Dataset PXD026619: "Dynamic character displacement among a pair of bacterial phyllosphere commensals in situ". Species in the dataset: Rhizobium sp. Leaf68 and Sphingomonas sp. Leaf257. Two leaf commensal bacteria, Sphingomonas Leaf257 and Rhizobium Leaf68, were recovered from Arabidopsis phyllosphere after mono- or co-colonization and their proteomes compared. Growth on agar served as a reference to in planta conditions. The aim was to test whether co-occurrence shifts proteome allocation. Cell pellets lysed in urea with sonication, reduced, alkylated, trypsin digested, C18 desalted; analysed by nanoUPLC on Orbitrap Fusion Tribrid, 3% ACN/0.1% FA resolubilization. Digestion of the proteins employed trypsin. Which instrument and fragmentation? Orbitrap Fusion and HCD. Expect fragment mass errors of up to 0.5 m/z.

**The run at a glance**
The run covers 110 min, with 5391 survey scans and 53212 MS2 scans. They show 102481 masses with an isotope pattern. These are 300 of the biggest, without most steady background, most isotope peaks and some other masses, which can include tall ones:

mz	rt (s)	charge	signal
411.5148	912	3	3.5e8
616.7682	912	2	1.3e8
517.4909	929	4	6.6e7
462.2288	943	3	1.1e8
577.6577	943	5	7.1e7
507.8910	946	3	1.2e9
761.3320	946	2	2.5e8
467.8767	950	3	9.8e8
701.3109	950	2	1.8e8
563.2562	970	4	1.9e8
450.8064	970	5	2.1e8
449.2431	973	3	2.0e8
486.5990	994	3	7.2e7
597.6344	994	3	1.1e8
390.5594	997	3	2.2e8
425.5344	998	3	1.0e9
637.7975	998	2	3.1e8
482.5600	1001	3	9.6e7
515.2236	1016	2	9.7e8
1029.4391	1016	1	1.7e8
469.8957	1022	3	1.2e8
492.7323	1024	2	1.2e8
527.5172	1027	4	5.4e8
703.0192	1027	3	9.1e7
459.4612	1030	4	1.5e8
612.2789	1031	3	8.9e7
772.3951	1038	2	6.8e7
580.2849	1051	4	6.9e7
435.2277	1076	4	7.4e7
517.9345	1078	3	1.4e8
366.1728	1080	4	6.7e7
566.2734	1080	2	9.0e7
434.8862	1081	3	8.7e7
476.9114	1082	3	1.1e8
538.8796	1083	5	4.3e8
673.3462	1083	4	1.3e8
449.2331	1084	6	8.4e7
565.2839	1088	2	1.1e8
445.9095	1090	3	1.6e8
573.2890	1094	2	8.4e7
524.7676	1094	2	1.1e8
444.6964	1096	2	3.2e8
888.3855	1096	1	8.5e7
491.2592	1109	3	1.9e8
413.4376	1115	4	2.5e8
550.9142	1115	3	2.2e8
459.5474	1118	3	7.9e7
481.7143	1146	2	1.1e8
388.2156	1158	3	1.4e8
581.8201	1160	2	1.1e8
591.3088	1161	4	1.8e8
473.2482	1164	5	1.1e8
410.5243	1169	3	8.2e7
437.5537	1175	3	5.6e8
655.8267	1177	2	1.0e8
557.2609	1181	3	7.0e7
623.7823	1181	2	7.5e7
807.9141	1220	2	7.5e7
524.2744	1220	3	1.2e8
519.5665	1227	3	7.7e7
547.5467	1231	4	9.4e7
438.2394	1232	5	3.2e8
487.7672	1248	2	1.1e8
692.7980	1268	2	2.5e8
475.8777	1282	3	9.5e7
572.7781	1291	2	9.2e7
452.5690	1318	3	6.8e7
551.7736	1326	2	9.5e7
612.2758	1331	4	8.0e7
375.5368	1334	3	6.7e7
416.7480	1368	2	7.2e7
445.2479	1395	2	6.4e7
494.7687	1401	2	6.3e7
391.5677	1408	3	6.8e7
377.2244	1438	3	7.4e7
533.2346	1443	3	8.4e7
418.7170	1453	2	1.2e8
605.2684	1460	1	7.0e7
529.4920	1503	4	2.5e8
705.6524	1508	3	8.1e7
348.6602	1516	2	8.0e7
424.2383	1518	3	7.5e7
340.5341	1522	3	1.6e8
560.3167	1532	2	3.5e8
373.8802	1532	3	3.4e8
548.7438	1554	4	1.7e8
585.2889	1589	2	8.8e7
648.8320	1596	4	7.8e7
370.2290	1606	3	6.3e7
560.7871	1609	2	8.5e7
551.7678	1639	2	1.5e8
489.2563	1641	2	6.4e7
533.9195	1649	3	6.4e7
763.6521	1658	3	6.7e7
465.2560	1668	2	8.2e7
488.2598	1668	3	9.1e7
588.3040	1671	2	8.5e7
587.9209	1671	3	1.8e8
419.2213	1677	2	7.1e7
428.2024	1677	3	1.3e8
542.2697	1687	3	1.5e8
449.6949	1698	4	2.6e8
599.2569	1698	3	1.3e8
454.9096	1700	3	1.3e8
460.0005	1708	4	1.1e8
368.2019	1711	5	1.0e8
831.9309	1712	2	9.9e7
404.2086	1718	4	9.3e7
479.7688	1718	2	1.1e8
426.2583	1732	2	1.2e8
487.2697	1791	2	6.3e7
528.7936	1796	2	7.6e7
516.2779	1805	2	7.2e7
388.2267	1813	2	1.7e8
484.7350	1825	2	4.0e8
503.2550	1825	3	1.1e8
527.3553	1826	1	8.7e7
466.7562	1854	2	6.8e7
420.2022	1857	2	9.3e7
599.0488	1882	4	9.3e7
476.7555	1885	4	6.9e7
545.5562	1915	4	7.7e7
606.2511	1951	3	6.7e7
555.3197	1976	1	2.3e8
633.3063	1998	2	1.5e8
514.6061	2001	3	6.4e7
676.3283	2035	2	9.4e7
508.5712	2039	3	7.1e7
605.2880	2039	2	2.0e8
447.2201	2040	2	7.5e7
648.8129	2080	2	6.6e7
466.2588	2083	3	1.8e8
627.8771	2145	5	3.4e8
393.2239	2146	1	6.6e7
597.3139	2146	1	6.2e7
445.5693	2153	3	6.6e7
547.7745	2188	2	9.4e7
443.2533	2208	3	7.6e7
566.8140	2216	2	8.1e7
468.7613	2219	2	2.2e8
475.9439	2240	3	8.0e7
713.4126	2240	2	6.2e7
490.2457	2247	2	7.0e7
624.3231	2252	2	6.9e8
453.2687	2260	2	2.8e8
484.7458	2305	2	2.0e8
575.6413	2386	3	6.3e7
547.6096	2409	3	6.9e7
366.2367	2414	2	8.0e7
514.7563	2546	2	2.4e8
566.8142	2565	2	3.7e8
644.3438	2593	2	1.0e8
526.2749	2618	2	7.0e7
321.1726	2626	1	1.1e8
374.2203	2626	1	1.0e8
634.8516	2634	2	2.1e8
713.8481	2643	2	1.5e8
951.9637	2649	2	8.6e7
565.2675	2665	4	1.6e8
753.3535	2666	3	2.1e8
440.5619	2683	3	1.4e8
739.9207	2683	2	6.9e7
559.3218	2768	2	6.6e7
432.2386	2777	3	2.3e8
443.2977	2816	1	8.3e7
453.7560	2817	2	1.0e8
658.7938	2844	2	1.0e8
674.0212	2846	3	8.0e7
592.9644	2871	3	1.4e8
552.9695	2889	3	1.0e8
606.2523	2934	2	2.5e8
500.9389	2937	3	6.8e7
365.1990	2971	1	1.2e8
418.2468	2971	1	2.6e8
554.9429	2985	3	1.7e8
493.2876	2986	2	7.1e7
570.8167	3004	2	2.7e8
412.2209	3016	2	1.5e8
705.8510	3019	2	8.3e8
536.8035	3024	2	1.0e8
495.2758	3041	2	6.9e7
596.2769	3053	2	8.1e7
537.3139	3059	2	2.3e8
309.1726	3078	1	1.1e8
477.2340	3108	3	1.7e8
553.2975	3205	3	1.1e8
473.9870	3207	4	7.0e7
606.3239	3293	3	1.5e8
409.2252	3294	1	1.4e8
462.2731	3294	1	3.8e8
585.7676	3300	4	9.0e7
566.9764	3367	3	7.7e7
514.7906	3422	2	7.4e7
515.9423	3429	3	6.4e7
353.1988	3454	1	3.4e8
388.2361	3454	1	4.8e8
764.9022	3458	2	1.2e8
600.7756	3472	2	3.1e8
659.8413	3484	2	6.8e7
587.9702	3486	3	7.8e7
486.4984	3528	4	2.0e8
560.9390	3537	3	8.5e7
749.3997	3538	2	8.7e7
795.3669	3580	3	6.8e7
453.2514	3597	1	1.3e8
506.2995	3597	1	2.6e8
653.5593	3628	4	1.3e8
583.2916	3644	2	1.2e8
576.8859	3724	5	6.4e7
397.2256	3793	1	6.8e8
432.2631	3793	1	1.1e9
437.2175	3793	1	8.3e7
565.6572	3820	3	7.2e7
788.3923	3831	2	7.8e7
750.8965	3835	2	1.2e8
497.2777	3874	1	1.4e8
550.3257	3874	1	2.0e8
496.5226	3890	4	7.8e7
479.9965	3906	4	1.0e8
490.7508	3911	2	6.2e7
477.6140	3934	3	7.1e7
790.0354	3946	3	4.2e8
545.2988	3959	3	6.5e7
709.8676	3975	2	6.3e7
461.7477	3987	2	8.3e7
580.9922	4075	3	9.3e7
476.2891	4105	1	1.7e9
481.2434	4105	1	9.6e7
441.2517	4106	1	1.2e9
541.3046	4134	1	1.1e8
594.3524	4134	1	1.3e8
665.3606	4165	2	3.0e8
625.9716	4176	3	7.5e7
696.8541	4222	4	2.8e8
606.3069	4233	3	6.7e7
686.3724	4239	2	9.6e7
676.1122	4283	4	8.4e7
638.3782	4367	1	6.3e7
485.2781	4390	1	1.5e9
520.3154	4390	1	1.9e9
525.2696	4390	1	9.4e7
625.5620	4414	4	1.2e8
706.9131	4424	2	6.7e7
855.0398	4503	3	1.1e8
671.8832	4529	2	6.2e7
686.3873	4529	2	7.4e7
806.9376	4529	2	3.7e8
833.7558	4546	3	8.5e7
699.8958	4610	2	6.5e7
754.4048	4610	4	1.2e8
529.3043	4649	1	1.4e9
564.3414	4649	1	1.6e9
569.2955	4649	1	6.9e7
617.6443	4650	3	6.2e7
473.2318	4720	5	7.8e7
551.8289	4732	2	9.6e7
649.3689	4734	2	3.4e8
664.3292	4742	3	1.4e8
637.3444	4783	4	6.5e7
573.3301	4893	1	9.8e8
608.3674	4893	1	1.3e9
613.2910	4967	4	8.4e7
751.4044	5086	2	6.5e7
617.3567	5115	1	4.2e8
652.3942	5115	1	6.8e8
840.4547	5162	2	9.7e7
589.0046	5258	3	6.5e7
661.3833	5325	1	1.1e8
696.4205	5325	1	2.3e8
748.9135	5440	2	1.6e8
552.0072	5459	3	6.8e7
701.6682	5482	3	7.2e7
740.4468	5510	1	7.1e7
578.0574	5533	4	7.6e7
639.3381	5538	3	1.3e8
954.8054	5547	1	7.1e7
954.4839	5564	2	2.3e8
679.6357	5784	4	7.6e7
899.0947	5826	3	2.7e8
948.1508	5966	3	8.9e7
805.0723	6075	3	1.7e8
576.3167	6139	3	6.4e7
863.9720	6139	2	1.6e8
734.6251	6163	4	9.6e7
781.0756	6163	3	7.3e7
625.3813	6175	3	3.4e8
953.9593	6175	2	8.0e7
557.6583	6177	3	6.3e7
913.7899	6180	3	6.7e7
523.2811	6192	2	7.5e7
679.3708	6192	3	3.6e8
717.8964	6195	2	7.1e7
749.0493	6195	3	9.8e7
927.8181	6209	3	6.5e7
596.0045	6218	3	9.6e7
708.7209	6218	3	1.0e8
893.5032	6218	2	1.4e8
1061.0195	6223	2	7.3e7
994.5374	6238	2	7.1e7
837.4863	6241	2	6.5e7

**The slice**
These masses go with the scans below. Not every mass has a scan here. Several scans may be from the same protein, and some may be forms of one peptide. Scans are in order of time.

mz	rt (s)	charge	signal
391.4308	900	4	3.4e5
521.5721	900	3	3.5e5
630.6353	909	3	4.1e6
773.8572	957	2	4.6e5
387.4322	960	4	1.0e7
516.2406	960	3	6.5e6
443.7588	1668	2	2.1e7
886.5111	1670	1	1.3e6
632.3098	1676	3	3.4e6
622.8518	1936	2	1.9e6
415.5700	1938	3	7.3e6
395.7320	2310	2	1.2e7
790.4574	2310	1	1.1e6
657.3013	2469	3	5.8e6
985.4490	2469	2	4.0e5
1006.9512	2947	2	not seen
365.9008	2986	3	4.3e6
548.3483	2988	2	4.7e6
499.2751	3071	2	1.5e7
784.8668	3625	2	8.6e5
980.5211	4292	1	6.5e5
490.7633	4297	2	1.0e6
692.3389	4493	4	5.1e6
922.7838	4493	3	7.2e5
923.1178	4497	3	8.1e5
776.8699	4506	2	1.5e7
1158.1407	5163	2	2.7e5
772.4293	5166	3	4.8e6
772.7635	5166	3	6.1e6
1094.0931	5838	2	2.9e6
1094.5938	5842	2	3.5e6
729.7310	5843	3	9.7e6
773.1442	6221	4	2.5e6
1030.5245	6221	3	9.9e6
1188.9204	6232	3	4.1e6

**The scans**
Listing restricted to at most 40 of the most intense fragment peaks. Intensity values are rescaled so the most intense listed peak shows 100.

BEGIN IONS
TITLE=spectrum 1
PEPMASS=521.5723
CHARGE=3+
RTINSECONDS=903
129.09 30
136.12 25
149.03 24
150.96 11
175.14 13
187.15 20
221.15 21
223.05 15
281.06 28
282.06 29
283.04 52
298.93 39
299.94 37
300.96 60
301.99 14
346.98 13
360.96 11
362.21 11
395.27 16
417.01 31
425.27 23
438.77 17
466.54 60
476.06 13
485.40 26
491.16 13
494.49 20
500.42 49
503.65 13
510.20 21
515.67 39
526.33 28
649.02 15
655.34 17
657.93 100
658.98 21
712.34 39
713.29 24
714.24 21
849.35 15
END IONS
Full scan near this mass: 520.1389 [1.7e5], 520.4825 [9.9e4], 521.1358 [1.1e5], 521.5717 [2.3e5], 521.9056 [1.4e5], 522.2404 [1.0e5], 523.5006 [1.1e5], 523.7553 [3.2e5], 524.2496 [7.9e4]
Ion assignments:
175.14 y1 +R
526.33 y4 +TSY
655.34 y5 +E
712.34 y6 +G
849.35 y7 +H
657.93 y11++
649.02 y11-H2O++
510.20 b9-H2O++
221.15 a2
425.27 y3 or y7++
515.67 p-H2O+++
136.12 imm(Y)
713.29 y6 isotope
Possible peptides:
1. M[Oxidation]TPRPDHGETSYR (0.99)
Protein: SDR family oxidoreductase (N4G62_01790, A0ABU5LLE8, Sphingomonas sanguinis)

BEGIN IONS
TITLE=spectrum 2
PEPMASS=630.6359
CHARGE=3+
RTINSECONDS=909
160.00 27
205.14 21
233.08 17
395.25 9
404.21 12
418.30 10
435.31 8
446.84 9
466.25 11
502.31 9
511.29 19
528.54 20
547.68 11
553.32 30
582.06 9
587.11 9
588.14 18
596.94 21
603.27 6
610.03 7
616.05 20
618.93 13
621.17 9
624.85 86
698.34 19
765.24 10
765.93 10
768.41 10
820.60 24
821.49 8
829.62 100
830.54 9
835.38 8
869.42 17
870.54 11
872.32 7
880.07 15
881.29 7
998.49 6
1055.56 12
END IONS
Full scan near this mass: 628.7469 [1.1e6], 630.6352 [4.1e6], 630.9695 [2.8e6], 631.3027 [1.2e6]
Ion assignments:
768.41 y7
869.42 y8 +T
435.31 y8++
998.49 y9 +E
1055.56 y10 +G
528.54 y10++
596.94 y11++ +H
829.62 y15++
880.07 y16++ +T
587.11 y16+++
233.08 b2 +MT
698.34 b6
835.38 b7 +H
418.30 b7++
446.84 b8++ +G
511.29 b9++ +E
872.32 b16++
582.06 b16+++
820.60 y15-H2O++
502.31 b9-H2O++
205.14 a2
624.85 p-H2O+++
870.54 y8 isotope
Possible peptides:
1. MTPRPDHGETSYR[Methyl]GSGK (0.80)
Protein: SDR family oxidoreductase (N4G62_01790, A0ABU5LLE8, Sphingomonas sanguinis), if the peptide is right

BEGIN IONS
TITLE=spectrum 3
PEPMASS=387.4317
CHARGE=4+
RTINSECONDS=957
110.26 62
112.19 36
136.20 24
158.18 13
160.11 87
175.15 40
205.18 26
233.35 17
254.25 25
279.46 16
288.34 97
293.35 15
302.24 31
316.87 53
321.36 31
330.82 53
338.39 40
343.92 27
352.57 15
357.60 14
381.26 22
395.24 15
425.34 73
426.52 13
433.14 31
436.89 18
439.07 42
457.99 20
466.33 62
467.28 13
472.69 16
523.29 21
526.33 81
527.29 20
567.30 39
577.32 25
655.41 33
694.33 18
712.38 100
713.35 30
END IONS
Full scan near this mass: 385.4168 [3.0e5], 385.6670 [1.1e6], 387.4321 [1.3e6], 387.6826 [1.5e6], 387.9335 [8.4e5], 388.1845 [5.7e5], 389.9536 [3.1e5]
Relative to scan 1, this peptide measures about 16.00 Da lighter. The peaks in common include scan 1's y1, y4, y5 and y6.
Ion assignments:
175.15 y1 +R
338.39 y2 +Y
526.33 y4 +TS
655.41 y5 +E
712.38 y6 +G
439.07 y11+++
472.69 y12+++ +T
279.46 b7+++
158.18 y1-NH3
205.18 a2
302.24 a3
425.34 y3 or y7++
110.26 imm(H)
136.20 imm(Y)
527.29 y4 isotope
713.35 y6 isotope
Possible peptides:
1. MTPRPDHGETSYR (0.99)
Protein: SDR family oxidoreductase (N4G62_01790, A0ABU5LLE8, Sphingomonas sanguinis)

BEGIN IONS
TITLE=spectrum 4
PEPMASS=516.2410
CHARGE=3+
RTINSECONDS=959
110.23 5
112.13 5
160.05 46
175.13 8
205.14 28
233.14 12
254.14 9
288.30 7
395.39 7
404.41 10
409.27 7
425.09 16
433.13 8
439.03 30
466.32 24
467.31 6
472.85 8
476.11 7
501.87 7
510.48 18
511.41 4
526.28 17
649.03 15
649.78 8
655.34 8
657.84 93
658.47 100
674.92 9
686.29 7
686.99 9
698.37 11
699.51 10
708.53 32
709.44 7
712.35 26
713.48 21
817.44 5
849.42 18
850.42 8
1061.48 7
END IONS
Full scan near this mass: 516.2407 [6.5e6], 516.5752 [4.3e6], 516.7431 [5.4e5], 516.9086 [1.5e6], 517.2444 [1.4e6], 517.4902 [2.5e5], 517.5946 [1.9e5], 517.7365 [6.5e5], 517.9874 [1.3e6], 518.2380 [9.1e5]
Same neutral mass as scan 3, at another charge and at about the same time. Recurring here: that scan's y1, y4, y5, y6, y11+++ and y12+++.
Ion assignments:
175.13 y1 +R
526.28 y4 +TSY
655.34 y5 +E
712.35 y6 +G
849.42 y7 +H
1061.48 y9 +PD
657.84 y11++ +PR
439.03 y11+++
708.53 y12++ +T
472.85 y12+++
233.14 b2 +MT
698.37 b6
686.99 b12++
649.03 y11-H2O++
817.44 b7-H2O
409.27 b7-H2O++
205.14 a2
425.09 y7++ or y3
510.48 p-H2O+++
110.23 imm(H)
850.42 y7 isotope
Possible peptides:
1. MTPRPDHGETSYR (0.99)
Protein: SDR family oxidoreductase (N4G62_01790, A0ABU5LLE8, Sphingomonas sanguinis)

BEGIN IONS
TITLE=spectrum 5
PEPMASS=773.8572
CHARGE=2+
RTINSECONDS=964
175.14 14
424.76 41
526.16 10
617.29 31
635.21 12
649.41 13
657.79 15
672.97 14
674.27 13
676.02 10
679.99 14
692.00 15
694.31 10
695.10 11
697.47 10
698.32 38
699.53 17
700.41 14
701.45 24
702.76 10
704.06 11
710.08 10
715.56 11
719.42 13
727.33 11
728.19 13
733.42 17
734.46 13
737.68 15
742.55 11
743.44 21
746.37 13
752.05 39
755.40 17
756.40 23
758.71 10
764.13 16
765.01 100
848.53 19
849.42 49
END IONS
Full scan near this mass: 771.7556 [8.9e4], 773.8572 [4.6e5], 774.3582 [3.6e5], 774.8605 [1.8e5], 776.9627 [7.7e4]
Same neutral mass as scan 4, at another charge and at about the same time. Recurring here: scan 4's b6, y1, y4, y7 and y11++.
Ion assignments:
175.14 y1 +R
526.16 y4 +TSY
849.42 y7 +HGE
657.79 y11++
698.32 b6
694.31 y6-H2O
765.01 p-H2O++
Possible peptides:
1. MTPRPDHGETSYR (0.90)
Protein: SDR family oxidoreductase (N4G62_01790, A0ABU5LLE8, Sphingomonas sanguinis)

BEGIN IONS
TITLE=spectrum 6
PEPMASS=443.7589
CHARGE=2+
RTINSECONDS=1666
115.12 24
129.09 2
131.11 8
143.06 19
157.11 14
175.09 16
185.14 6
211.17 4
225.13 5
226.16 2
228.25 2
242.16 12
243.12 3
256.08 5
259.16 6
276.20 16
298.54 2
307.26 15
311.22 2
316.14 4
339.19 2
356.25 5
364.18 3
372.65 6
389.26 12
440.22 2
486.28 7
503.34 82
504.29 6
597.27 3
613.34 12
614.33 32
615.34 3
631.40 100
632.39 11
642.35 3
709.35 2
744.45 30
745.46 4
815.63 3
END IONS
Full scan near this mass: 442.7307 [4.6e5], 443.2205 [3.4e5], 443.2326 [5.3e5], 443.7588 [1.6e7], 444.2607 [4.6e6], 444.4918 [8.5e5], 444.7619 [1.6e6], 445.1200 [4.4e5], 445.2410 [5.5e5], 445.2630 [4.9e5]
Ion assignments:
175.09 y1 +R
276.20 y2 +T
389.26 y3 +L
503.34 y4 +N
631.40 y5 +Q
316.14 y5++
744.45 y6 +I
372.65 y6++
815.63 y7 +A
143.06 b2 +AA
256.08 b3 +I
157.11 y1-H2O
259.16 y2-NH3
486.28 y4-NH3
613.34 y5-H2O
614.33 y5-NH3
307.26 y5-H2O++
115.12 a2
228.25 a3
356.25 a4
504.29 y4 isotope
615.34 y5-NH3 isotope
632.39 y5 isotope
745.46 y6 isotope
Possible peptides:
1. AAIQNLTR (0.99)
Protein: SDR family oxidoreductase (N4G62_01790, A0ABU5LLE8, Sphingomonas sanguinis)

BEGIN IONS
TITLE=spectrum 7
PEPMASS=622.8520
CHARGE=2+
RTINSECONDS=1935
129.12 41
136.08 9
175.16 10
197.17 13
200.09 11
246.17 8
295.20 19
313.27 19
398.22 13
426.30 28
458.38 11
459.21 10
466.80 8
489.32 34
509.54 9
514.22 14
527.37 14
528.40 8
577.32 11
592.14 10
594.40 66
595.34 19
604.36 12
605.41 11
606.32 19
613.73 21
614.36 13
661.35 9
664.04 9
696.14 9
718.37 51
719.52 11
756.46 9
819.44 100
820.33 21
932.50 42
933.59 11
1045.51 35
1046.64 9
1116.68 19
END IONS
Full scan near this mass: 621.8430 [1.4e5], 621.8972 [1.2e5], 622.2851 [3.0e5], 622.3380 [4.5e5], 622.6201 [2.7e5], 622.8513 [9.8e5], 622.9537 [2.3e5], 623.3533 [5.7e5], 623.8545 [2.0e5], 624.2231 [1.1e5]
Ion assignments:
175.16 y1 +R
489.32 y5
604.36 y6 +D
661.35 y7 +G
718.37 y8 +G
819.44 y9 +T
932.50 y10 +L
466.80 y10++
1045.51 y11 +L
1116.68 y12 +A
200.09 b2 +KA
313.27 b3 +L
426.30 b4 +L
527.37 b5 +T
756.46 b8 +GGD
295.20 b3-H2O
613.73 p-H2O++
719.52 y8 isotope
820.33 y9 isotope
933.59 y10 isotope
1046.64 y11 isotope
Possible peptides:
1. KALLTGGDSGIGR (0.99)
Protein: SDR family oxidoreductase (N4G62_01790, A0ABU5LLE8, Sphingomonas sanguinis)

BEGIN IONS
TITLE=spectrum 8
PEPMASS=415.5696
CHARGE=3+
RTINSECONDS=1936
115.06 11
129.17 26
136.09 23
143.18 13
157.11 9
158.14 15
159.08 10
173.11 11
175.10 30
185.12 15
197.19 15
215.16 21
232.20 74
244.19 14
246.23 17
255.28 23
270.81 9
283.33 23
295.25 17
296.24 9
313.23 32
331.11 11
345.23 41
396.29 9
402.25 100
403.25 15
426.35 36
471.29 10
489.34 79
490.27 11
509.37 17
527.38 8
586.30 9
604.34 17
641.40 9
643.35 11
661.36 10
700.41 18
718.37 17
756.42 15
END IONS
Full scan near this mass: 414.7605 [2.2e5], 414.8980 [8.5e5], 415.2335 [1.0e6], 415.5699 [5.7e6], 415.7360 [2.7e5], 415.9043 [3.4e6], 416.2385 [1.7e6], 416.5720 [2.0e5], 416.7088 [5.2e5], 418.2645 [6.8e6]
The same neutral mass as scan 7, at another charge and at about the same time. Recurring here: scan 7's b4, b5, b8, y1, y5, y6, y7 and y8.
Ion assignments:
175.10 y1 +R
232.20 y2 +G
345.23 y3 +I
173.11 y3++
402.25 y4 +G
489.34 y5 +S
604.34 y6 +D
661.36 y7 +G
331.11 y7++
718.37 y8 +G
313.23 b3 +KAL
426.35 b4 +L
527.38 b5 +T
641.40 b7 +GG
756.42 b8 +D
158.14 y1-NH3
215.16 y2-NH3
471.29 y5-H2O
586.30 y6-H2O
643.35 y7-H2O
295.25 b3-H2O
509.37 b5-H2O
157.11 y1-H2O or b3++
403.25 y4 isotope
490.27 y5 isotope
Possible peptides:
1. KALLTGGDSGIGR (0.99)
Protein: SDR family oxidoreductase (N4G62_01790, A0ABU5LLE8, Sphingomonas sanguinis)

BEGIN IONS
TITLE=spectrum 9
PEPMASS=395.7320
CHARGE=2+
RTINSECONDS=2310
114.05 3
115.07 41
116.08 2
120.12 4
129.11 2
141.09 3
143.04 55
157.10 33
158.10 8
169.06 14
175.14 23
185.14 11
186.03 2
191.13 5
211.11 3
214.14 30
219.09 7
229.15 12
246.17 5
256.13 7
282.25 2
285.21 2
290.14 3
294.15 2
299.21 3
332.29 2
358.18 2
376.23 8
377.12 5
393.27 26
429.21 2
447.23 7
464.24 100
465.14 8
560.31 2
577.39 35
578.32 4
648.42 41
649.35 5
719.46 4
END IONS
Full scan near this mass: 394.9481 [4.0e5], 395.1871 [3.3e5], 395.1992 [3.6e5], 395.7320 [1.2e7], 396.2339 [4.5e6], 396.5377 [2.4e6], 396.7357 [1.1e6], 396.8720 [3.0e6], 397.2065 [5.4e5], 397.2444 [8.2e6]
Ion assignments:
175.14 y1 +R
246.17 y2 +A
393.27 y3 +F
464.24 y4 +A
577.39 y5 +I
648.42 y6 +A
719.46 y7 +A
143.04 b2 +AA
214.14 b3 +A
157.10 y1-H2O
229.15 y2-NH3
376.23 y3-NH3
447.23 y4-NH3
560.31 y5-NH3
115.07 a2
299.21 a4
120.12 imm(F)
465.14 y4 isotope
578.32 y5 isotope
649.35 y6 isotope
Possible peptides:
1. AAAIAFAR (0.99)
Protein: SDR family oxidoreductase (N4G62_01790, A0ABU5LLE8, Sphingomonas sanguinis)

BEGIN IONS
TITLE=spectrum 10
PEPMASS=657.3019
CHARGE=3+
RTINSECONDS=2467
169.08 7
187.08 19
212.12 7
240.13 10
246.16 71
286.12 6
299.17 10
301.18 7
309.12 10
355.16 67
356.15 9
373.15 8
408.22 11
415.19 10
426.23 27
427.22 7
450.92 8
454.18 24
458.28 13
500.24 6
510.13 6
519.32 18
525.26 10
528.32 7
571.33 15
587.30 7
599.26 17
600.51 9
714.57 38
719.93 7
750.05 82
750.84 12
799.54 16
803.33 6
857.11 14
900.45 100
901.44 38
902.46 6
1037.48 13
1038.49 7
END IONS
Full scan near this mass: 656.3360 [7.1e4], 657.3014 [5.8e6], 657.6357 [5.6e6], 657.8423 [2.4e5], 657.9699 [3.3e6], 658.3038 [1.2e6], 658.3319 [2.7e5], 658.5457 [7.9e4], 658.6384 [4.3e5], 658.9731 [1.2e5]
Ion assignments:
246.16 y2 +AR
458.28 y4 +PD
587.30 y5 +E
803.33 y7 +SE
900.45 y8 +P
450.92 y8++
1037.48 y9 +H
519.32 y9++
714.57 y12++ +INY
750.05 y13++ +A
500.24 y13+++
799.54 y14++ +V
857.11 y15++ +D
187.08 b2 +EG
373.15 b4 +AD
169.08 b2-H2O
240.13 b3-H2O
355.16 b4-H2O
454.18 b5-H2O
525.26 b6-H2O
356.15 b4-H2O isotope
901.44 y8 isotope
1038.49 y9 isotope
Possible peptides:
1. EGADVAINYHPSEEPDAR (0.99)
Protein: SDR family oxidoreductase (N4G62_01790, A0ABU5LLE8, Sphingomonas sanguinis)

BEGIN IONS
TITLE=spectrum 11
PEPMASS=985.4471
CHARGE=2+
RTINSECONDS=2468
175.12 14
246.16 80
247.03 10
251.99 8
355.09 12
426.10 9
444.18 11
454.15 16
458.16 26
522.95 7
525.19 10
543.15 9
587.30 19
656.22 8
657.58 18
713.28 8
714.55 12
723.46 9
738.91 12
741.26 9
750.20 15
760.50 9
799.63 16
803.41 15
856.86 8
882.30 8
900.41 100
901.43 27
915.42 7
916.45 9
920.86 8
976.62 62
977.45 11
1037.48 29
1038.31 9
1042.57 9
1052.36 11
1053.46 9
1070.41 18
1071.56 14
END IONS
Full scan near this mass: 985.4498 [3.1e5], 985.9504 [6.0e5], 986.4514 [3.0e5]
Same neutral mass as scan 10, at another charge and at about the same time. Shared peaks include that scan's y4, y5, y7, y8, y9, y12++, y14++ and y15++.
Ion assignments:
175.12 y1 +R
246.16 y2 +A
458.16 y4 +PD
587.30 y5 +E
803.41 y7 +SE
900.41 y8 +P
1037.48 y9 +H
714.55 y12++ +INY
799.63 y14++ +VA
856.86 y15++ +D
920.86 y17++ +GA
543.15 b6
656.22 b7 +I
1070.41 b10 +NYH
882.30 y8-H2O
355.09 b4-H2O
454.15 b5-H2O
525.19 b6-H2O
915.42 b9-H2O
916.45 b9-NH3
444.18 a5
976.62 p-H2O++
901.43 y8 isotope
1038.31 y9 isotope
1071.56 b10 isotope
Possible peptides:
1. EGADVAINYHPSEEPDAR (0.99)
Protein: SDR family oxidoreductase (N4G62_01790, A0ABU5LLE8, Sphingomonas sanguinis)

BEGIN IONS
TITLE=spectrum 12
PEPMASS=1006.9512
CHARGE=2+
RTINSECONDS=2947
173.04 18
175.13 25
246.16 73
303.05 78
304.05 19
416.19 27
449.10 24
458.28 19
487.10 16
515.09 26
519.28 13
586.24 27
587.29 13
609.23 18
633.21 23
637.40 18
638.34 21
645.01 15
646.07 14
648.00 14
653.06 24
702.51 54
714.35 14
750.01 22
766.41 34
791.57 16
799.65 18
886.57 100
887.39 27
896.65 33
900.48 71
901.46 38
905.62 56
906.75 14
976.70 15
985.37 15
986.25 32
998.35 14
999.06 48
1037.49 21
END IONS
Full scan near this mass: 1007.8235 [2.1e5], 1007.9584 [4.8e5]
Compared with scan 10, the neutral mass is about 43.00 Da heavier. Shared peaks include that scan's y2, y4, y5, y8, y9, y9++, y13++ and y14++. Moved by the same mass: scan 10's b4 to 416.19.
Ion assignments:
175.13 y1 +R
246.16 y2 +A
458.28 y4 +PD
587.29 y5 +E
900.48 y8 +PSE
1037.49 y9 +H
519.28 y9++
750.01 y13++
799.65 y14++ +V
173.04 b1 +[Carbamyl]-E
416.19 b4 +GAD
515.09 b5 +V
586.24 b6 +A
901.46 y8 isotope
Possible peptides:
1. [Carbamyl]-EGADVAINYHPSEEPDAR (0.90)
Protein: SDR family oxidoreductase (N4G62_01790, A0ABU5LLE8, Sphingomonas sanguinis)

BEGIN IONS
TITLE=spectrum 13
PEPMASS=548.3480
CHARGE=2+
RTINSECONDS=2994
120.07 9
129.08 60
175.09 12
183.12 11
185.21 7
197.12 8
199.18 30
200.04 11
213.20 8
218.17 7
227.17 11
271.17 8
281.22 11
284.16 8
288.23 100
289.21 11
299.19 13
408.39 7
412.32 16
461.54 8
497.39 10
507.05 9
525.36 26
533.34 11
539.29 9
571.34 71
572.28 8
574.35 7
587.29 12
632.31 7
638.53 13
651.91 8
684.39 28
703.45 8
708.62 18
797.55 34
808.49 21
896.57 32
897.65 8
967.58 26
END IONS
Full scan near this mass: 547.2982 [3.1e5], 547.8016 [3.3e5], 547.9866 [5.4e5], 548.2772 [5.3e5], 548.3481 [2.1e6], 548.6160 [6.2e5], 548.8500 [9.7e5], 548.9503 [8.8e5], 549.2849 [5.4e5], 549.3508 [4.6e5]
Ion assignments:
175.09 y1 +R
288.23 y2 +I
571.34 y5 +PAD
684.39 y6 +L
797.55 y7 +L
896.57 y8 +V
967.58 y9 +A
299.19 b3 +KAV
412.32 b4 +L
525.36 b5 +L
808.49 b8 +PAD
183.12 b2-NH3
281.22 b3-H2O
497.39 a5
539.29 p-H2O++
572.28 y5 isotope
897.65 y8 isotope
Possible peptides:
1. KAVLLPADIR (0.99)
Protein: SDR family oxidoreductase (N4G62_01790, A0ABU5LLE8, Sphingomonas sanguinis)

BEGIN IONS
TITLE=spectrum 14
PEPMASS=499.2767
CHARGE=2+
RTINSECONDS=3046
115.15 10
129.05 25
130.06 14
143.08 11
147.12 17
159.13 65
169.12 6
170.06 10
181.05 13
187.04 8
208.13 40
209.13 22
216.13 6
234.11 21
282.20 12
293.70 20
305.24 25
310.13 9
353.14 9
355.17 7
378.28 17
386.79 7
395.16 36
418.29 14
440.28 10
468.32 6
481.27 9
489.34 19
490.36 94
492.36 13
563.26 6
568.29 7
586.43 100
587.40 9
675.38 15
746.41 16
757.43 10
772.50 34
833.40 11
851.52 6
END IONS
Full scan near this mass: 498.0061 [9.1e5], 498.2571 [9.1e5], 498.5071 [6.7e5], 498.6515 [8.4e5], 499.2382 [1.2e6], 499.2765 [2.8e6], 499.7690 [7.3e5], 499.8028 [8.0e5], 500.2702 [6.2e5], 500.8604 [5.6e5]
Ion assignments:
147.12 y1 +K
234.11 y2 +S
305.24 y3 +A
418.29 y4 +L
489.34 y5 +A
586.43 y6 +P
293.70 y6++
772.50 y7 +W
386.79 y7++
129.05 y1-H2O
216.13 y2-H2O
568.29 y6-H2O
208.13 b2-H2O
395.16 b3-NH3
492.36 b4-NH3
563.26 b5-NH3
675.38 b6-H2O
746.41 b7-H2O
833.40 b8-H2O
481.27 a4
490.36 p-H2O++
159.13 imm(W)
587.40 y6 isotope
Possible peptides:
1. QPWPALASK (0.99)
Protein: SDR family oxidoreductase (N4G62_01790, A0ABU5LLE8, Sphingomonas sanguinis)

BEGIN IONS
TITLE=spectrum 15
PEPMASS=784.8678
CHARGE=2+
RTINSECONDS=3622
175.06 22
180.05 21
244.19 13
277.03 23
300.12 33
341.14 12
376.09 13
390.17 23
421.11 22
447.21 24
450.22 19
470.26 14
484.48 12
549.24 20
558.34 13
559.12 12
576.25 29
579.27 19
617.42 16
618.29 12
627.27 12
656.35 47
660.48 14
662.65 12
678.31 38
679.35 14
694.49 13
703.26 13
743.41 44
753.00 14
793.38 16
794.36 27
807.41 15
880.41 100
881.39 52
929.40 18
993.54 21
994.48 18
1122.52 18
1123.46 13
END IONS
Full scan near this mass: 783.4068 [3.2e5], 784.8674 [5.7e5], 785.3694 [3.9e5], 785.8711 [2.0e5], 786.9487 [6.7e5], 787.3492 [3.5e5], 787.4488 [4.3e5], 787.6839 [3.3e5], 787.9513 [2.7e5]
Ion assignments:
175.06 y1 +R
421.11 y3 +FV
549.24 y4 +Q
678.31 y5 +E
793.38 y6 +D
880.41 y7 +S
993.54 y8 +I
1122.52 y9 +E
300.12 b3 +ADI
447.21 b4 +M[Oxidation]
576.25 b5 +E
558.34 b5-H2O
679.35 y5 isotope
881.39 y7 isotope
1123.46 y9 isotope
Possible peptides:
1. ADIM[Oxidation]EISDEQFVR (0.99)
Protein: SDR family oxidoreductase (N4G62_01790, A0ABU5LLE8, Sphingomonas sanguinis)

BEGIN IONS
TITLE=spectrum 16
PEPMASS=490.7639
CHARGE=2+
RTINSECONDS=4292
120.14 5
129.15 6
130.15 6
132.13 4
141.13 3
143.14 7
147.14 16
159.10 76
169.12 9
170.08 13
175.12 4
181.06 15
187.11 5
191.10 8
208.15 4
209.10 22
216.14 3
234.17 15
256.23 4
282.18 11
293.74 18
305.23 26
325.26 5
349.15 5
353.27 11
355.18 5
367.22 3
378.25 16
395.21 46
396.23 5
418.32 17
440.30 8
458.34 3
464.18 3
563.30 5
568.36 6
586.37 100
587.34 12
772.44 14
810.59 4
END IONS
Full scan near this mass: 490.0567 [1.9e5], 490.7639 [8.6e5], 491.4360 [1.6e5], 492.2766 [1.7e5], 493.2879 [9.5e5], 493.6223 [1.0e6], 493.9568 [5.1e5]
Compared with scan 14, the neutral mass is about 17.03 Da lighter. Shared peaks include scan 14's y1, y2, y3, y4, y6, y6++ and y7.
Ion assignments:
147.14 y1 +K
234.17 y2 +S
305.23 y3 +A
418.32 y4 +L
586.37 y6 +PA
293.74 y6++
772.44 y7 +W
209.10 b2 +[Gln->pyro-Glu]-QP
395.21 b3 +W
563.30 b5 +PA
129.15 y1-H2O
130.15 y1-NH3
216.14 y2-H2O
568.36 y6-H2O
191.10 b2-H2O
378.25 b3-NH3
181.06 a2
367.22 a3
159.10 imm(W)
396.23 b3 isotope
587.34 y6 isotope
Possible peptides:
1. [Gln->pyro-Glu]-QPWPALASK (0.99)
Protein: SDR family oxidoreductase (N4G62_01790, A0ABU5LLE8, Sphingomonas sanguinis)

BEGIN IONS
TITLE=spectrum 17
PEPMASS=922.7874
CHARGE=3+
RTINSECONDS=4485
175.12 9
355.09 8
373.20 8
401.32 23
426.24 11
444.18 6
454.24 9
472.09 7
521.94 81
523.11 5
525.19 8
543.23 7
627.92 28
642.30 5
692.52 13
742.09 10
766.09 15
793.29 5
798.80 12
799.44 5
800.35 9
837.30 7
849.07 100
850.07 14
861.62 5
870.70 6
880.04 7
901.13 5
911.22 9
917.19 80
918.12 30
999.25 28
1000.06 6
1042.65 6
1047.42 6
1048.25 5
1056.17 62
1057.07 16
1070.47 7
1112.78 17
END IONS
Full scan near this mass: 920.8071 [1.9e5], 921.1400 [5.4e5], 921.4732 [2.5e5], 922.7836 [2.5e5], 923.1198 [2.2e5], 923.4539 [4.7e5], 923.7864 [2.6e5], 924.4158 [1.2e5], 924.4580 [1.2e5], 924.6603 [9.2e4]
Relative to scan 10, the neutral mass is about 796.46 Da heavier. The peaks in common include that scan's b4. Moved by the same mass, divided by the ion's charge: scan 10's y2 to 1042.65 (y9 here), y8++ to 849.07 (y15++ here), y12++ to 1112.78 (y19++ here), y13+++ to 766.09 (y20+++ here).
Ion assignments:
175.12 y1 +R
401.32 y3 +LI
1042.65 y9
521.94 y9++
800.35 y14++
849.07 y15++ +P
999.25 y17++ +YH
1056.17 y18++ +N
1112.78 y19++ +I
742.09 y19+++
766.09 y20+++ +A
798.80 y21+++ +V
837.30 y22+++ +D
373.20 b4
472.09 b5 +V
543.23 b6 +A
1070.47 b10
355.09 b4-H2O
454.24 b5-H2O
525.19 b6-H2O
444.18 a5
627.92 b12++ or y11++
692.52 y12++ or b13++
Possible peptides:
1. EGADVAINYHPSEEPDAREVADLIR (0.99)
Protein: SDR family oxidoreductase (N4G62_01790, A0ABU5LLE8, Sphingomonas sanguinis)

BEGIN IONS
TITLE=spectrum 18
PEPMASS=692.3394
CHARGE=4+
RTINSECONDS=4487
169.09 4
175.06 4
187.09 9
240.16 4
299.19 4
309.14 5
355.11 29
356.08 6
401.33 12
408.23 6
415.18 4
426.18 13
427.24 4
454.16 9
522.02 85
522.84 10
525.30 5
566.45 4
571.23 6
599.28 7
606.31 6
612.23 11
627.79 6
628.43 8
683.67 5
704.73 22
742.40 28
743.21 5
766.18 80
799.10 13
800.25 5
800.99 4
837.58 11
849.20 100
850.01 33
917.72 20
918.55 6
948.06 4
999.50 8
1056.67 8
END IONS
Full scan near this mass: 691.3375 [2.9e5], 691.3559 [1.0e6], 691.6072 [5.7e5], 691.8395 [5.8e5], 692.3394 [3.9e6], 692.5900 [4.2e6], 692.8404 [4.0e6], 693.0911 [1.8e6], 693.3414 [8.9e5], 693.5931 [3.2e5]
Same neutral mass as scan 17, at another charge and at about the same time. Recurring here: scan 17's y1, y3, y9++, y15++, y20+++, y21+++ and y22+++.
Ion assignments:
175.06 y1 +R
401.33 y3 +LI
408.23 y7++
522.02 y9++ +AR
849.20 y15++
566.45 y15+++
917.72 y16++ +H
612.23 y16+++
704.73 y18+++ +NY
766.18 y20+++ +AI
799.10 y21+++ +V
837.58 y22+++ +D
187.09 b2 +EG
169.09 b2-H2O
240.16 b3-H2O
355.11 b4-H2O
454.16 b5-H2O
525.30 b6-H2O
742.40 a8 or y19+++
356.08 b4-H2O isotope
Possible peptides:
1. EGADVAINYHPSEEPDAREVADLIR (0.99)
Protein: SDR family oxidoreductase (N4G62_01790, A0ABU5LLE8, Sphingomonas sanguinis)

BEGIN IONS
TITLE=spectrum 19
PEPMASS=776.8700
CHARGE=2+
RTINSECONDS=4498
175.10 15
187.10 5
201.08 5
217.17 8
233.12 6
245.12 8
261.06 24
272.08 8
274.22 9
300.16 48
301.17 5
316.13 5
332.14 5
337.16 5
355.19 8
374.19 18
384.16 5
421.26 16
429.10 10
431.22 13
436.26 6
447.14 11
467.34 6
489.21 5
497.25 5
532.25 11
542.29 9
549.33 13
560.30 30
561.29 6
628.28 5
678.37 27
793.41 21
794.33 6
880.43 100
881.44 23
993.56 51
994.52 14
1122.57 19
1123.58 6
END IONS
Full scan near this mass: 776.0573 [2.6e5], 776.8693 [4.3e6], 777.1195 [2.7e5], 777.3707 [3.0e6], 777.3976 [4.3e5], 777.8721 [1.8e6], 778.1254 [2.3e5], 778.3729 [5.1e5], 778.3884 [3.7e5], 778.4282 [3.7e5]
Relative to scan 15, the neutral mass is about 16.00 Da lighter. The peaks in common include that scan's y1, y3, y4, y5, y6, y7, y8 and y9. Shifted by that mass: that scan's b4 to 431.22, b5 to 560.30.
Ion assignments:
175.10 y1 +R
274.22 y2 +V
421.26 y3 +F
549.33 y4 +Q
678.37 y5 +E
793.41 y6 +D
880.43 y7 +S
993.56 y8 +I
497.25 y8++
1122.57 y9 +E
187.10 b2 +AD
300.16 b3 +I
431.22 b4 +M
560.30 b5 +E
542.29 b5-H2O
272.08 a3
532.25 a5
561.29 b5 isotope
794.33 y6 isotope
881.44 y7 isotope
994.52 y8 isotope
1123.58 y9 isotope
Possible peptides:
1. ADIMEISDEQFVR (0.99)
Protein: SDR family oxidoreductase (N4G62_01790, A0ABU5LLE8, Sphingomonas sanguinis)

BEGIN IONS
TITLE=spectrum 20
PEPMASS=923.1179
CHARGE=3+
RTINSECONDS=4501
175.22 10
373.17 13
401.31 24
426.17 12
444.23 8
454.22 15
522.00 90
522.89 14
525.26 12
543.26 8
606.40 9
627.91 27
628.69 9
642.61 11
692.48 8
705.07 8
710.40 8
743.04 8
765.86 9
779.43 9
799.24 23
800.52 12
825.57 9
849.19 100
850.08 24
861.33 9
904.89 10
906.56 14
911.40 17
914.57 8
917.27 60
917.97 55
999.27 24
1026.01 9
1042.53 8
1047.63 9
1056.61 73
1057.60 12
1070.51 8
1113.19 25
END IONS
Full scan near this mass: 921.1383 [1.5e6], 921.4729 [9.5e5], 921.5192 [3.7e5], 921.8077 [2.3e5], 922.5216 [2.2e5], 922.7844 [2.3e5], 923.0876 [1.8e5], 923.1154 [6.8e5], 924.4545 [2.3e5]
Ion assignments:
175.22 y1 +R
401.31 y3 +LI
1042.53 y9
522.00 y9++
800.52 y14++
849.19 y15++ +P
999.27 y17++ +YH
765.86 y20+++ +AIN
373.17 b4
543.26 b6 +VA
1070.51 b10
454.22 b5-H2O
525.26 b6-H2O
444.23 a5
627.91 b12++ or y11++
692.48 b13++ or y12++
Possible peptides:
1. EGADVAINYHPSEEPDAREVADLIR picked at isotope +1 (0.80)
2. EGADVAIN[Deamidated]YHPSEEPDAREVADLIR (0.05)
Protein: SDR family oxidoreductase (N4G62_01790, A0ABU5LLE8, Sphingomonas sanguinis)

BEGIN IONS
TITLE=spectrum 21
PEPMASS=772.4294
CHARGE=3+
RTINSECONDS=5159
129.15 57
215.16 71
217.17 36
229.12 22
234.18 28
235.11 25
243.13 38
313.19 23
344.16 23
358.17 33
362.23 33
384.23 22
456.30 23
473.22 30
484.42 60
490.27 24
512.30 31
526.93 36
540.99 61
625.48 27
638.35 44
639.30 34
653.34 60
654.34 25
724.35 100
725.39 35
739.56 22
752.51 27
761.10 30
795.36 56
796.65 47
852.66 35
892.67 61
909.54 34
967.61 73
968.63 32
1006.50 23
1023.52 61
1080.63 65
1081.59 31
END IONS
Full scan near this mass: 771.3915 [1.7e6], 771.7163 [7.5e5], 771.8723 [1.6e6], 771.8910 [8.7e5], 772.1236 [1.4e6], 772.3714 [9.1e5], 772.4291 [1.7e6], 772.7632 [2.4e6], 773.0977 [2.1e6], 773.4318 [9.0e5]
Ion assignments:
234.18 y2 +SK
362.23 y3 +Q
490.27 y4 +Q
653.34 y5 +Y
724.35 y6 +A
795.36 y7 +A
909.54 y8 +N
1023.52 y9 +N
384.23 b4
512.30 b5 +Q
625.48 b6 +L
739.56 b8 +GG
852.66 b9 +L
967.61 b10 +D
484.42 b10++
1080.63 b11 +L
540.99 b11++
761.10 b15++
796.65 b16++ +A
129.15 y1-H2O
344.16 y3-H2O
1006.50 y9-NH3
313.19 b3 or b6++
654.34 y5 isotope
725.39 y6 isotope
968.63 b10 isotope
1081.59 b11 isotope
Possible peptides:
1. KAIAQLGGLDLLVNNAAYQQSK (0.99)
Protein: SDR family oxidoreductase (N4G62_01790, A0ABU5LLE8, Sphingomonas sanguinis)

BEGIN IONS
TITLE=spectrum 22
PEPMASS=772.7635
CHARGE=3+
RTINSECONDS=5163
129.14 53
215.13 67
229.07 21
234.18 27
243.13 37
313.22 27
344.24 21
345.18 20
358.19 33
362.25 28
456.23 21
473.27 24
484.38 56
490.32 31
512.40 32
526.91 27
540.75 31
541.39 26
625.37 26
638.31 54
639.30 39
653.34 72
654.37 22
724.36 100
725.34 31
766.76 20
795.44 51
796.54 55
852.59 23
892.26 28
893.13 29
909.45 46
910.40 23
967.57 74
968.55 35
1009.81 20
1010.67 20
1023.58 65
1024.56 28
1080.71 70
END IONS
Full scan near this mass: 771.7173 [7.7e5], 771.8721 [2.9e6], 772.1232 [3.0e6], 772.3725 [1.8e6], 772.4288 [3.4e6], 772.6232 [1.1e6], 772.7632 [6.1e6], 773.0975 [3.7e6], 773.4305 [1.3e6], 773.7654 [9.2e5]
Ion assignments:
234.18 y2 +SK
362.25 y3 +Q
490.32 y4 +Q
653.34 y5 +Y
724.36 y6 +A
795.44 y7 +A
909.45 y8 +N
1023.58 y9 +N
313.22 b3 +KAI
512.40 b5 +AQ
625.37 b6 +L
852.59 b9 +GGL
967.57 b10 +D
1080.71 b11 +L
540.75 b11++
796.54 b16++
129.14 y1-H2O
344.24 y3-H2O
473.27 y4-NH3
484.38 b10++ or a5
766.76 p-H2O+++
654.37 y5 isotope
725.34 y6 isotope
910.40 y8 isotope
968.55 b10 isotope
1024.56 y9 isotope
Possible peptides:
1. KAIAQLGGLDLLVNNAAYQQSK picked at isotope +1 (0.99)
Protein: SDR family oxidoreductase (N4G62_01790, A0ABU5LLE8, Sphingomonas sanguinis)

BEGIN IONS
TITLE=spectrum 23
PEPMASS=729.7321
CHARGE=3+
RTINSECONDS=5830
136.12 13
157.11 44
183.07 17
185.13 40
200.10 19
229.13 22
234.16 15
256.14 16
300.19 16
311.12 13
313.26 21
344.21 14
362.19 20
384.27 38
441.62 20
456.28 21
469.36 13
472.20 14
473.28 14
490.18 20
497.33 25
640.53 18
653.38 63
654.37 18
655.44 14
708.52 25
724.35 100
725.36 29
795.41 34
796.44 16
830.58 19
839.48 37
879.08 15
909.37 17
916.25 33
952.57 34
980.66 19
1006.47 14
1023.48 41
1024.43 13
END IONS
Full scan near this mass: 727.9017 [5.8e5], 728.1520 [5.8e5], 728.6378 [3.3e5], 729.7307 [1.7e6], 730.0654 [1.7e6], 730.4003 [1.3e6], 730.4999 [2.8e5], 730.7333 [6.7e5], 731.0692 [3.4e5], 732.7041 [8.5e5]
Compared with scan 21, this peptide measures about 128.09 Da lighter. Recurring here: scan 21's y2, y3, y4, y5, y6, y7, y8 and y9. Shifted by that mass: scan 21's b4 to 256.14 (b3 here), b5 to 384.27 (b4 here), b6 to 497.33 (b5 here), b10 to 839.48 (b9 here), b11 to 952.57 (b10 here).
Ion assignments:
234.16 y2 +SK
362.19 y3 +Q
490.18 y4 +Q
653.38 y5 +Y
724.35 y6 +A
795.41 y7 +A
909.37 y8 +N
1023.48 y9 +N
185.13 b2 +AI
256.14 b3 +A
384.27 b4 +Q
497.33 b5 +L
839.48 b9
952.57 b10 +L
344.21 y3-H2O
472.20 y4-H2O
473.28 y4-NH3
1006.47 y9-NH3
157.11 a2
469.36 a5
136.12 imm(Y)
654.37 y5 isotope
725.36 y6 isotope
796.44 y7 isotope
1024.43 y9 isotope
Possible peptides:
1. AIAQLGGLDLLVNNAAYQQSK (0.99)
Protein: SDR family oxidoreductase (N4G62_01790, A0ABU5LLE8, Sphingomonas sanguinis)

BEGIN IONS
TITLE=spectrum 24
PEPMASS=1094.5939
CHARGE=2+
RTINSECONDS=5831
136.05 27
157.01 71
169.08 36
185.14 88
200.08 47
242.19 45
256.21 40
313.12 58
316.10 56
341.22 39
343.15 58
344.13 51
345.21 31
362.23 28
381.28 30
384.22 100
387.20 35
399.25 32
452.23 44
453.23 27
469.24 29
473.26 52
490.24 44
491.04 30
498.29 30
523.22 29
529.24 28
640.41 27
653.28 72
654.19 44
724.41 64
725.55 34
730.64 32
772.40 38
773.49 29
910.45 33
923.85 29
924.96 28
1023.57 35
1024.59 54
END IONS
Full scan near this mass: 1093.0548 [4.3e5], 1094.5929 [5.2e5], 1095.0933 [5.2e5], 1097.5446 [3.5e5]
Ion assignments:
362.23 y3 +QSK
490.24 y4 +Q
653.28 y5 +Y
1023.57 y9
185.14 b2 +AI
256.21 b3 +A
384.22 b4 +Q
157.01 a2
469.24 a5
724.41 y6 or b8
136.05 imm(Y)
Possible peptides:
1. AIAQLGGLDLLVNNAAYQQSK picked at isotope +1 (0.90)
Protein: SDR family oxidoreductase (N4G62_01790, A0ABU5LLE8, Sphingomonas sanguinis)

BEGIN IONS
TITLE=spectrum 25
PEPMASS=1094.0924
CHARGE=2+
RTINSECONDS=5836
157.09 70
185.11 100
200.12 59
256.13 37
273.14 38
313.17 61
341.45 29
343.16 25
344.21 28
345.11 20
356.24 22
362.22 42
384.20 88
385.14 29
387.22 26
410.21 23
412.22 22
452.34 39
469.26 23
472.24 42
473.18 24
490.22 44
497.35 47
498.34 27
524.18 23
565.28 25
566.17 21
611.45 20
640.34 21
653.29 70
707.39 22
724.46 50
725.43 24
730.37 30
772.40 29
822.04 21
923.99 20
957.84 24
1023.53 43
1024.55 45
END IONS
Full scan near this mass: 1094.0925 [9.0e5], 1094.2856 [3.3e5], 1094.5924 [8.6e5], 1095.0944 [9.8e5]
The same neutral mass as scan 23, at another charge and at about the same time. Shared peaks include scan 23's b2, b3, b4, b5, y3, y4, y5 and y9.
Ion assignments:
362.22 y3 +QSK
490.22 y4 +Q
653.29 y5 +Y
1023.53 y9
185.11 b2 +AI
256.13 b3 +A
384.20 b4 +Q
497.35 b5 +L
611.45 b7 +GG
344.21 y3-H2O
472.24 y4-H2O
707.39 b8-NH3
157.09 a2
356.24 a4
469.26 a5
724.46 b8 or y6
385.14 b4 isotope
Possible peptides:
1. AIAQLGGLDLLVNNAAYQQSK (0.99)
Protein: SDR family oxidoreductase (N4G62_01790, A0ABU5LLE8, Sphingomonas sanguinis)

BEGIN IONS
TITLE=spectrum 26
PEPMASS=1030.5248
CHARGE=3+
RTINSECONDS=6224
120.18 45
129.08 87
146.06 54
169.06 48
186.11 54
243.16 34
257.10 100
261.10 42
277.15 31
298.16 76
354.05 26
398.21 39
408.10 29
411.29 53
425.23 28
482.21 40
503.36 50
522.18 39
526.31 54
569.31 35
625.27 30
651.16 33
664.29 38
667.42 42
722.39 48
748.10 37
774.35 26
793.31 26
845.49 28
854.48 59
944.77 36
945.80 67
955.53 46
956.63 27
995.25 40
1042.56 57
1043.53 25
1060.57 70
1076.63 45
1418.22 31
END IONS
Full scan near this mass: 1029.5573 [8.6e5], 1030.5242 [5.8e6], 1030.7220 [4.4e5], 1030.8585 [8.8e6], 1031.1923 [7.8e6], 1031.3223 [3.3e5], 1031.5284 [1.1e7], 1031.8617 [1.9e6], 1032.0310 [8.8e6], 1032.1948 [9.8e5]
Ion assignments:
261.10 y3 +GGK
398.21 y4 +H
526.31 y6 +GA
625.27 y7 +V
854.48 y10 +GTA
955.53 y11 +T
1042.56 y12 +S
774.35 y17++
569.31 y19+++ +AS
945.80 y21++ +AL
995.25 y22++ +V
1076.63 y23++ +Y
129.08 b2 +AG
257.10 b3 +Q
354.05 b4 +P
425.23 b5 +A
667.42 b7 +EL
186.11 y2-H2O
243.16 y3-H2O
408.10 b5-NH3
120.18 imm(F)
956.63 y11 isotope
1043.53 y12 isotope
Possible peptides:
1. AGQPAELASLYVALASGEATFSTGTAVGAHGGK (0.99)
Protein: SDR family oxidoreductase (N4G62_01790, A0ABU5LLE8, Sphingomonas sanguinis)

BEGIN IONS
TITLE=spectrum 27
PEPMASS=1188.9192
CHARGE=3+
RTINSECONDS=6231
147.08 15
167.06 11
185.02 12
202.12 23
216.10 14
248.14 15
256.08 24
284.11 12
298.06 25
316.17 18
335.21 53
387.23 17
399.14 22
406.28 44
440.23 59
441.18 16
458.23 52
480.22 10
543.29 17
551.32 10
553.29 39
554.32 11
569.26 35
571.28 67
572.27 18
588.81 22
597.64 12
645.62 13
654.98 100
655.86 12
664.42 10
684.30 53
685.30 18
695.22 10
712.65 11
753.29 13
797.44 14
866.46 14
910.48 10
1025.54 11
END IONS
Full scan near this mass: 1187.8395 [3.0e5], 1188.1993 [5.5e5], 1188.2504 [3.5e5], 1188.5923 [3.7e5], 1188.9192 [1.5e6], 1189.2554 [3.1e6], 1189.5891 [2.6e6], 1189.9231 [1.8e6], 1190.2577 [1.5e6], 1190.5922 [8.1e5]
Ion assignments:
147.08 y1 +K
248.14 y2 +T
335.21 y3 +S
406.28 y4 +A
569.26 y5 +Y
684.30 y6 +D
797.44 y7 +I
399.14 y7++
910.48 y8 +L
1025.54 y9 +D
654.98 y12++ +PGE
256.08 b3 +AAI
440.23 b5 +PS
571.28 b6 +M
551.32 y5-H2O
553.29 b6-H2O
543.29 a6
441.18 b5 isotope
554.32 b6-H2O isotope
572.27 b6 isotope
685.30 y6 isotope
Possible peptides:
1. AAIPSMPPGSVIINTISQNSYDPGEDLIDYASTK (0.90)
Protein: SDR family oxidoreductase (N4G62_01790, A0ABU5LLE8, Sphingomonas sanguinis)

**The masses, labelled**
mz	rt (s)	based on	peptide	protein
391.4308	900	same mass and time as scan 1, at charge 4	M[Oxidation]TPRPDHGETSYR	SDR family oxidoreductase (A0ABU5LLE8)
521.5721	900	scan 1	M[Oxidation]TPRPDHGETSYR	SDR family oxidoreductase (A0ABU5LLE8)
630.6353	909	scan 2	MTPRPDHGETSYR[Methyl]GSGK (uncertain)	SDR family oxidoreductase (A0ABU5LLE8), if the peptide is right
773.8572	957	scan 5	MTPRPDHGETSYR	SDR family oxidoreductase (A0ABU5LLE8)
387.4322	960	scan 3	MTPRPDHGETSYR	SDR family oxidoreductase (A0ABU5LLE8)
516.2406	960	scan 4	MTPRPDHGETSYR	SDR family oxidoreductase (A0ABU5LLE8)
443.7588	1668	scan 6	AAIQNLTR	SDR family oxidoreductase (A0ABU5LLE8)
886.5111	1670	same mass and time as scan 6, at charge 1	AAIQNLTR	SDR family oxidoreductase (A0ABU5LLE8)
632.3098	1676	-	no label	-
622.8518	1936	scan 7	KALLTGGDSGIGR	SDR family oxidoreductase (A0ABU5LLE8)
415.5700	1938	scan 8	KALLTGGDSGIGR	SDR family oxidoreductase (A0ABU5LLE8)
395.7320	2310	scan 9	AAAIAFAR	SDR family oxidoreductase (A0ABU5LLE8)
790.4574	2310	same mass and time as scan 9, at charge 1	AAAIAFAR	SDR family oxidoreductase (A0ABU5LLE8)
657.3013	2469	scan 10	EGADVAINYHPSEEPDAR	SDR family oxidoreductase (A0ABU5LLE8)
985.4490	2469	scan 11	EGADVAINYHPSEEPDAR	SDR family oxidoreductase (A0ABU5LLE8)
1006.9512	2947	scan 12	[Carbamyl]-EGADVAINYHPSEEPDAR	SDR family oxidoreductase (A0ABU5LLE8)
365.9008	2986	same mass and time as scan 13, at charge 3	KAVLLPADIR	SDR family oxidoreductase (A0ABU5LLE8)
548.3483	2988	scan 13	KAVLLPADIR	SDR family oxidoreductase (A0ABU5LLE8)
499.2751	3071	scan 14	QPWPALASK	SDR family oxidoreductase (A0ABU5LLE8)
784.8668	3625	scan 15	ADIM[Oxidation]EISDEQFVR	SDR family oxidoreductase (A0ABU5LLE8)
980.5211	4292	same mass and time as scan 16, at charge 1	[Gln->pyro-Glu]-QPWPALASK	SDR family oxidoreductase (A0ABU5LLE8)
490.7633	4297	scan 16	[Gln->pyro-Glu]-QPWPALASK	SDR family oxidoreductase (A0ABU5LLE8)
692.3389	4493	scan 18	EGADVAINYHPSEEPDAREVADLIR	SDR family oxidoreductase (A0ABU5LLE8)
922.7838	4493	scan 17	EGADVAINYHPSEEPDAREVADLIR	SDR family oxidoreductase (A0ABU5LLE8)
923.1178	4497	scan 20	EGADVAINYHPSEEPDAREVADLIR picked at isotope +1 (uncertain)	SDR family oxidoreductase (A0ABU5LLE8)
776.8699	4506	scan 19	ADIMEISDEQFVR	SDR family oxidoreductase (A0ABU5LLE8)
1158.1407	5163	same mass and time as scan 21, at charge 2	KAIAQLGGLDLLVNNAAYQQSK	SDR family oxidoreductase (A0ABU5LLE8)
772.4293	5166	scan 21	KAIAQLGGLDLLVNNAAYQQSK	SDR family oxidoreductase (A0ABU5LLE8)
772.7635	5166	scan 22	KAIAQLGGLDLLVNNAAYQQSK picked at isotope +1	SDR family oxidoreductase (A0ABU5LLE8)
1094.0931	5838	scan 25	AIAQLGGLDLLVNNAAYQQSK	SDR family oxidoreductase (A0ABU5LLE8)
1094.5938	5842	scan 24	AIAQLGGLDLLVNNAAYQQSK picked at isotope +1	SDR family oxidoreductase (A0ABU5LLE8)
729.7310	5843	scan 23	AIAQLGGLDLLVNNAAYQQSK	SDR family oxidoreductase (A0ABU5LLE8)
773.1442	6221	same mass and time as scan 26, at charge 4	AGQPAELASLYVALASGEATFSTGTAVGAHGGK	SDR family oxidoreductase (A0ABU5LLE8)
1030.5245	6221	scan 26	AGQPAELASLYVALASGEATFSTGTAVGAHGGK	SDR family oxidoreductase (A0ABU5LLE8)
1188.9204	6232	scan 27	AAIPSMPPGSVIINTISQNSYDPGEDLIDYASTK	SDR family oxidoreductase (A0ABU5LLE8)

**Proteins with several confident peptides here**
- Scans 1, 3, 4, 5, 6, 7, 8, 9, 10, 11, 12, 13, 14, 15, 16, 17, 18, 19, 20, 21, 22, 23, 24, 25, 26 and 27: 13 peptides of SDR family oxidoreductase (N4G62_01790, A0ABU5LLE8, Sphingomonas sanguinis). These scans cover residues 21-42, 51-96, 101-110, 121-155, 170-211 and 259-291 of its 294 residues. Scan 2 may belong here too.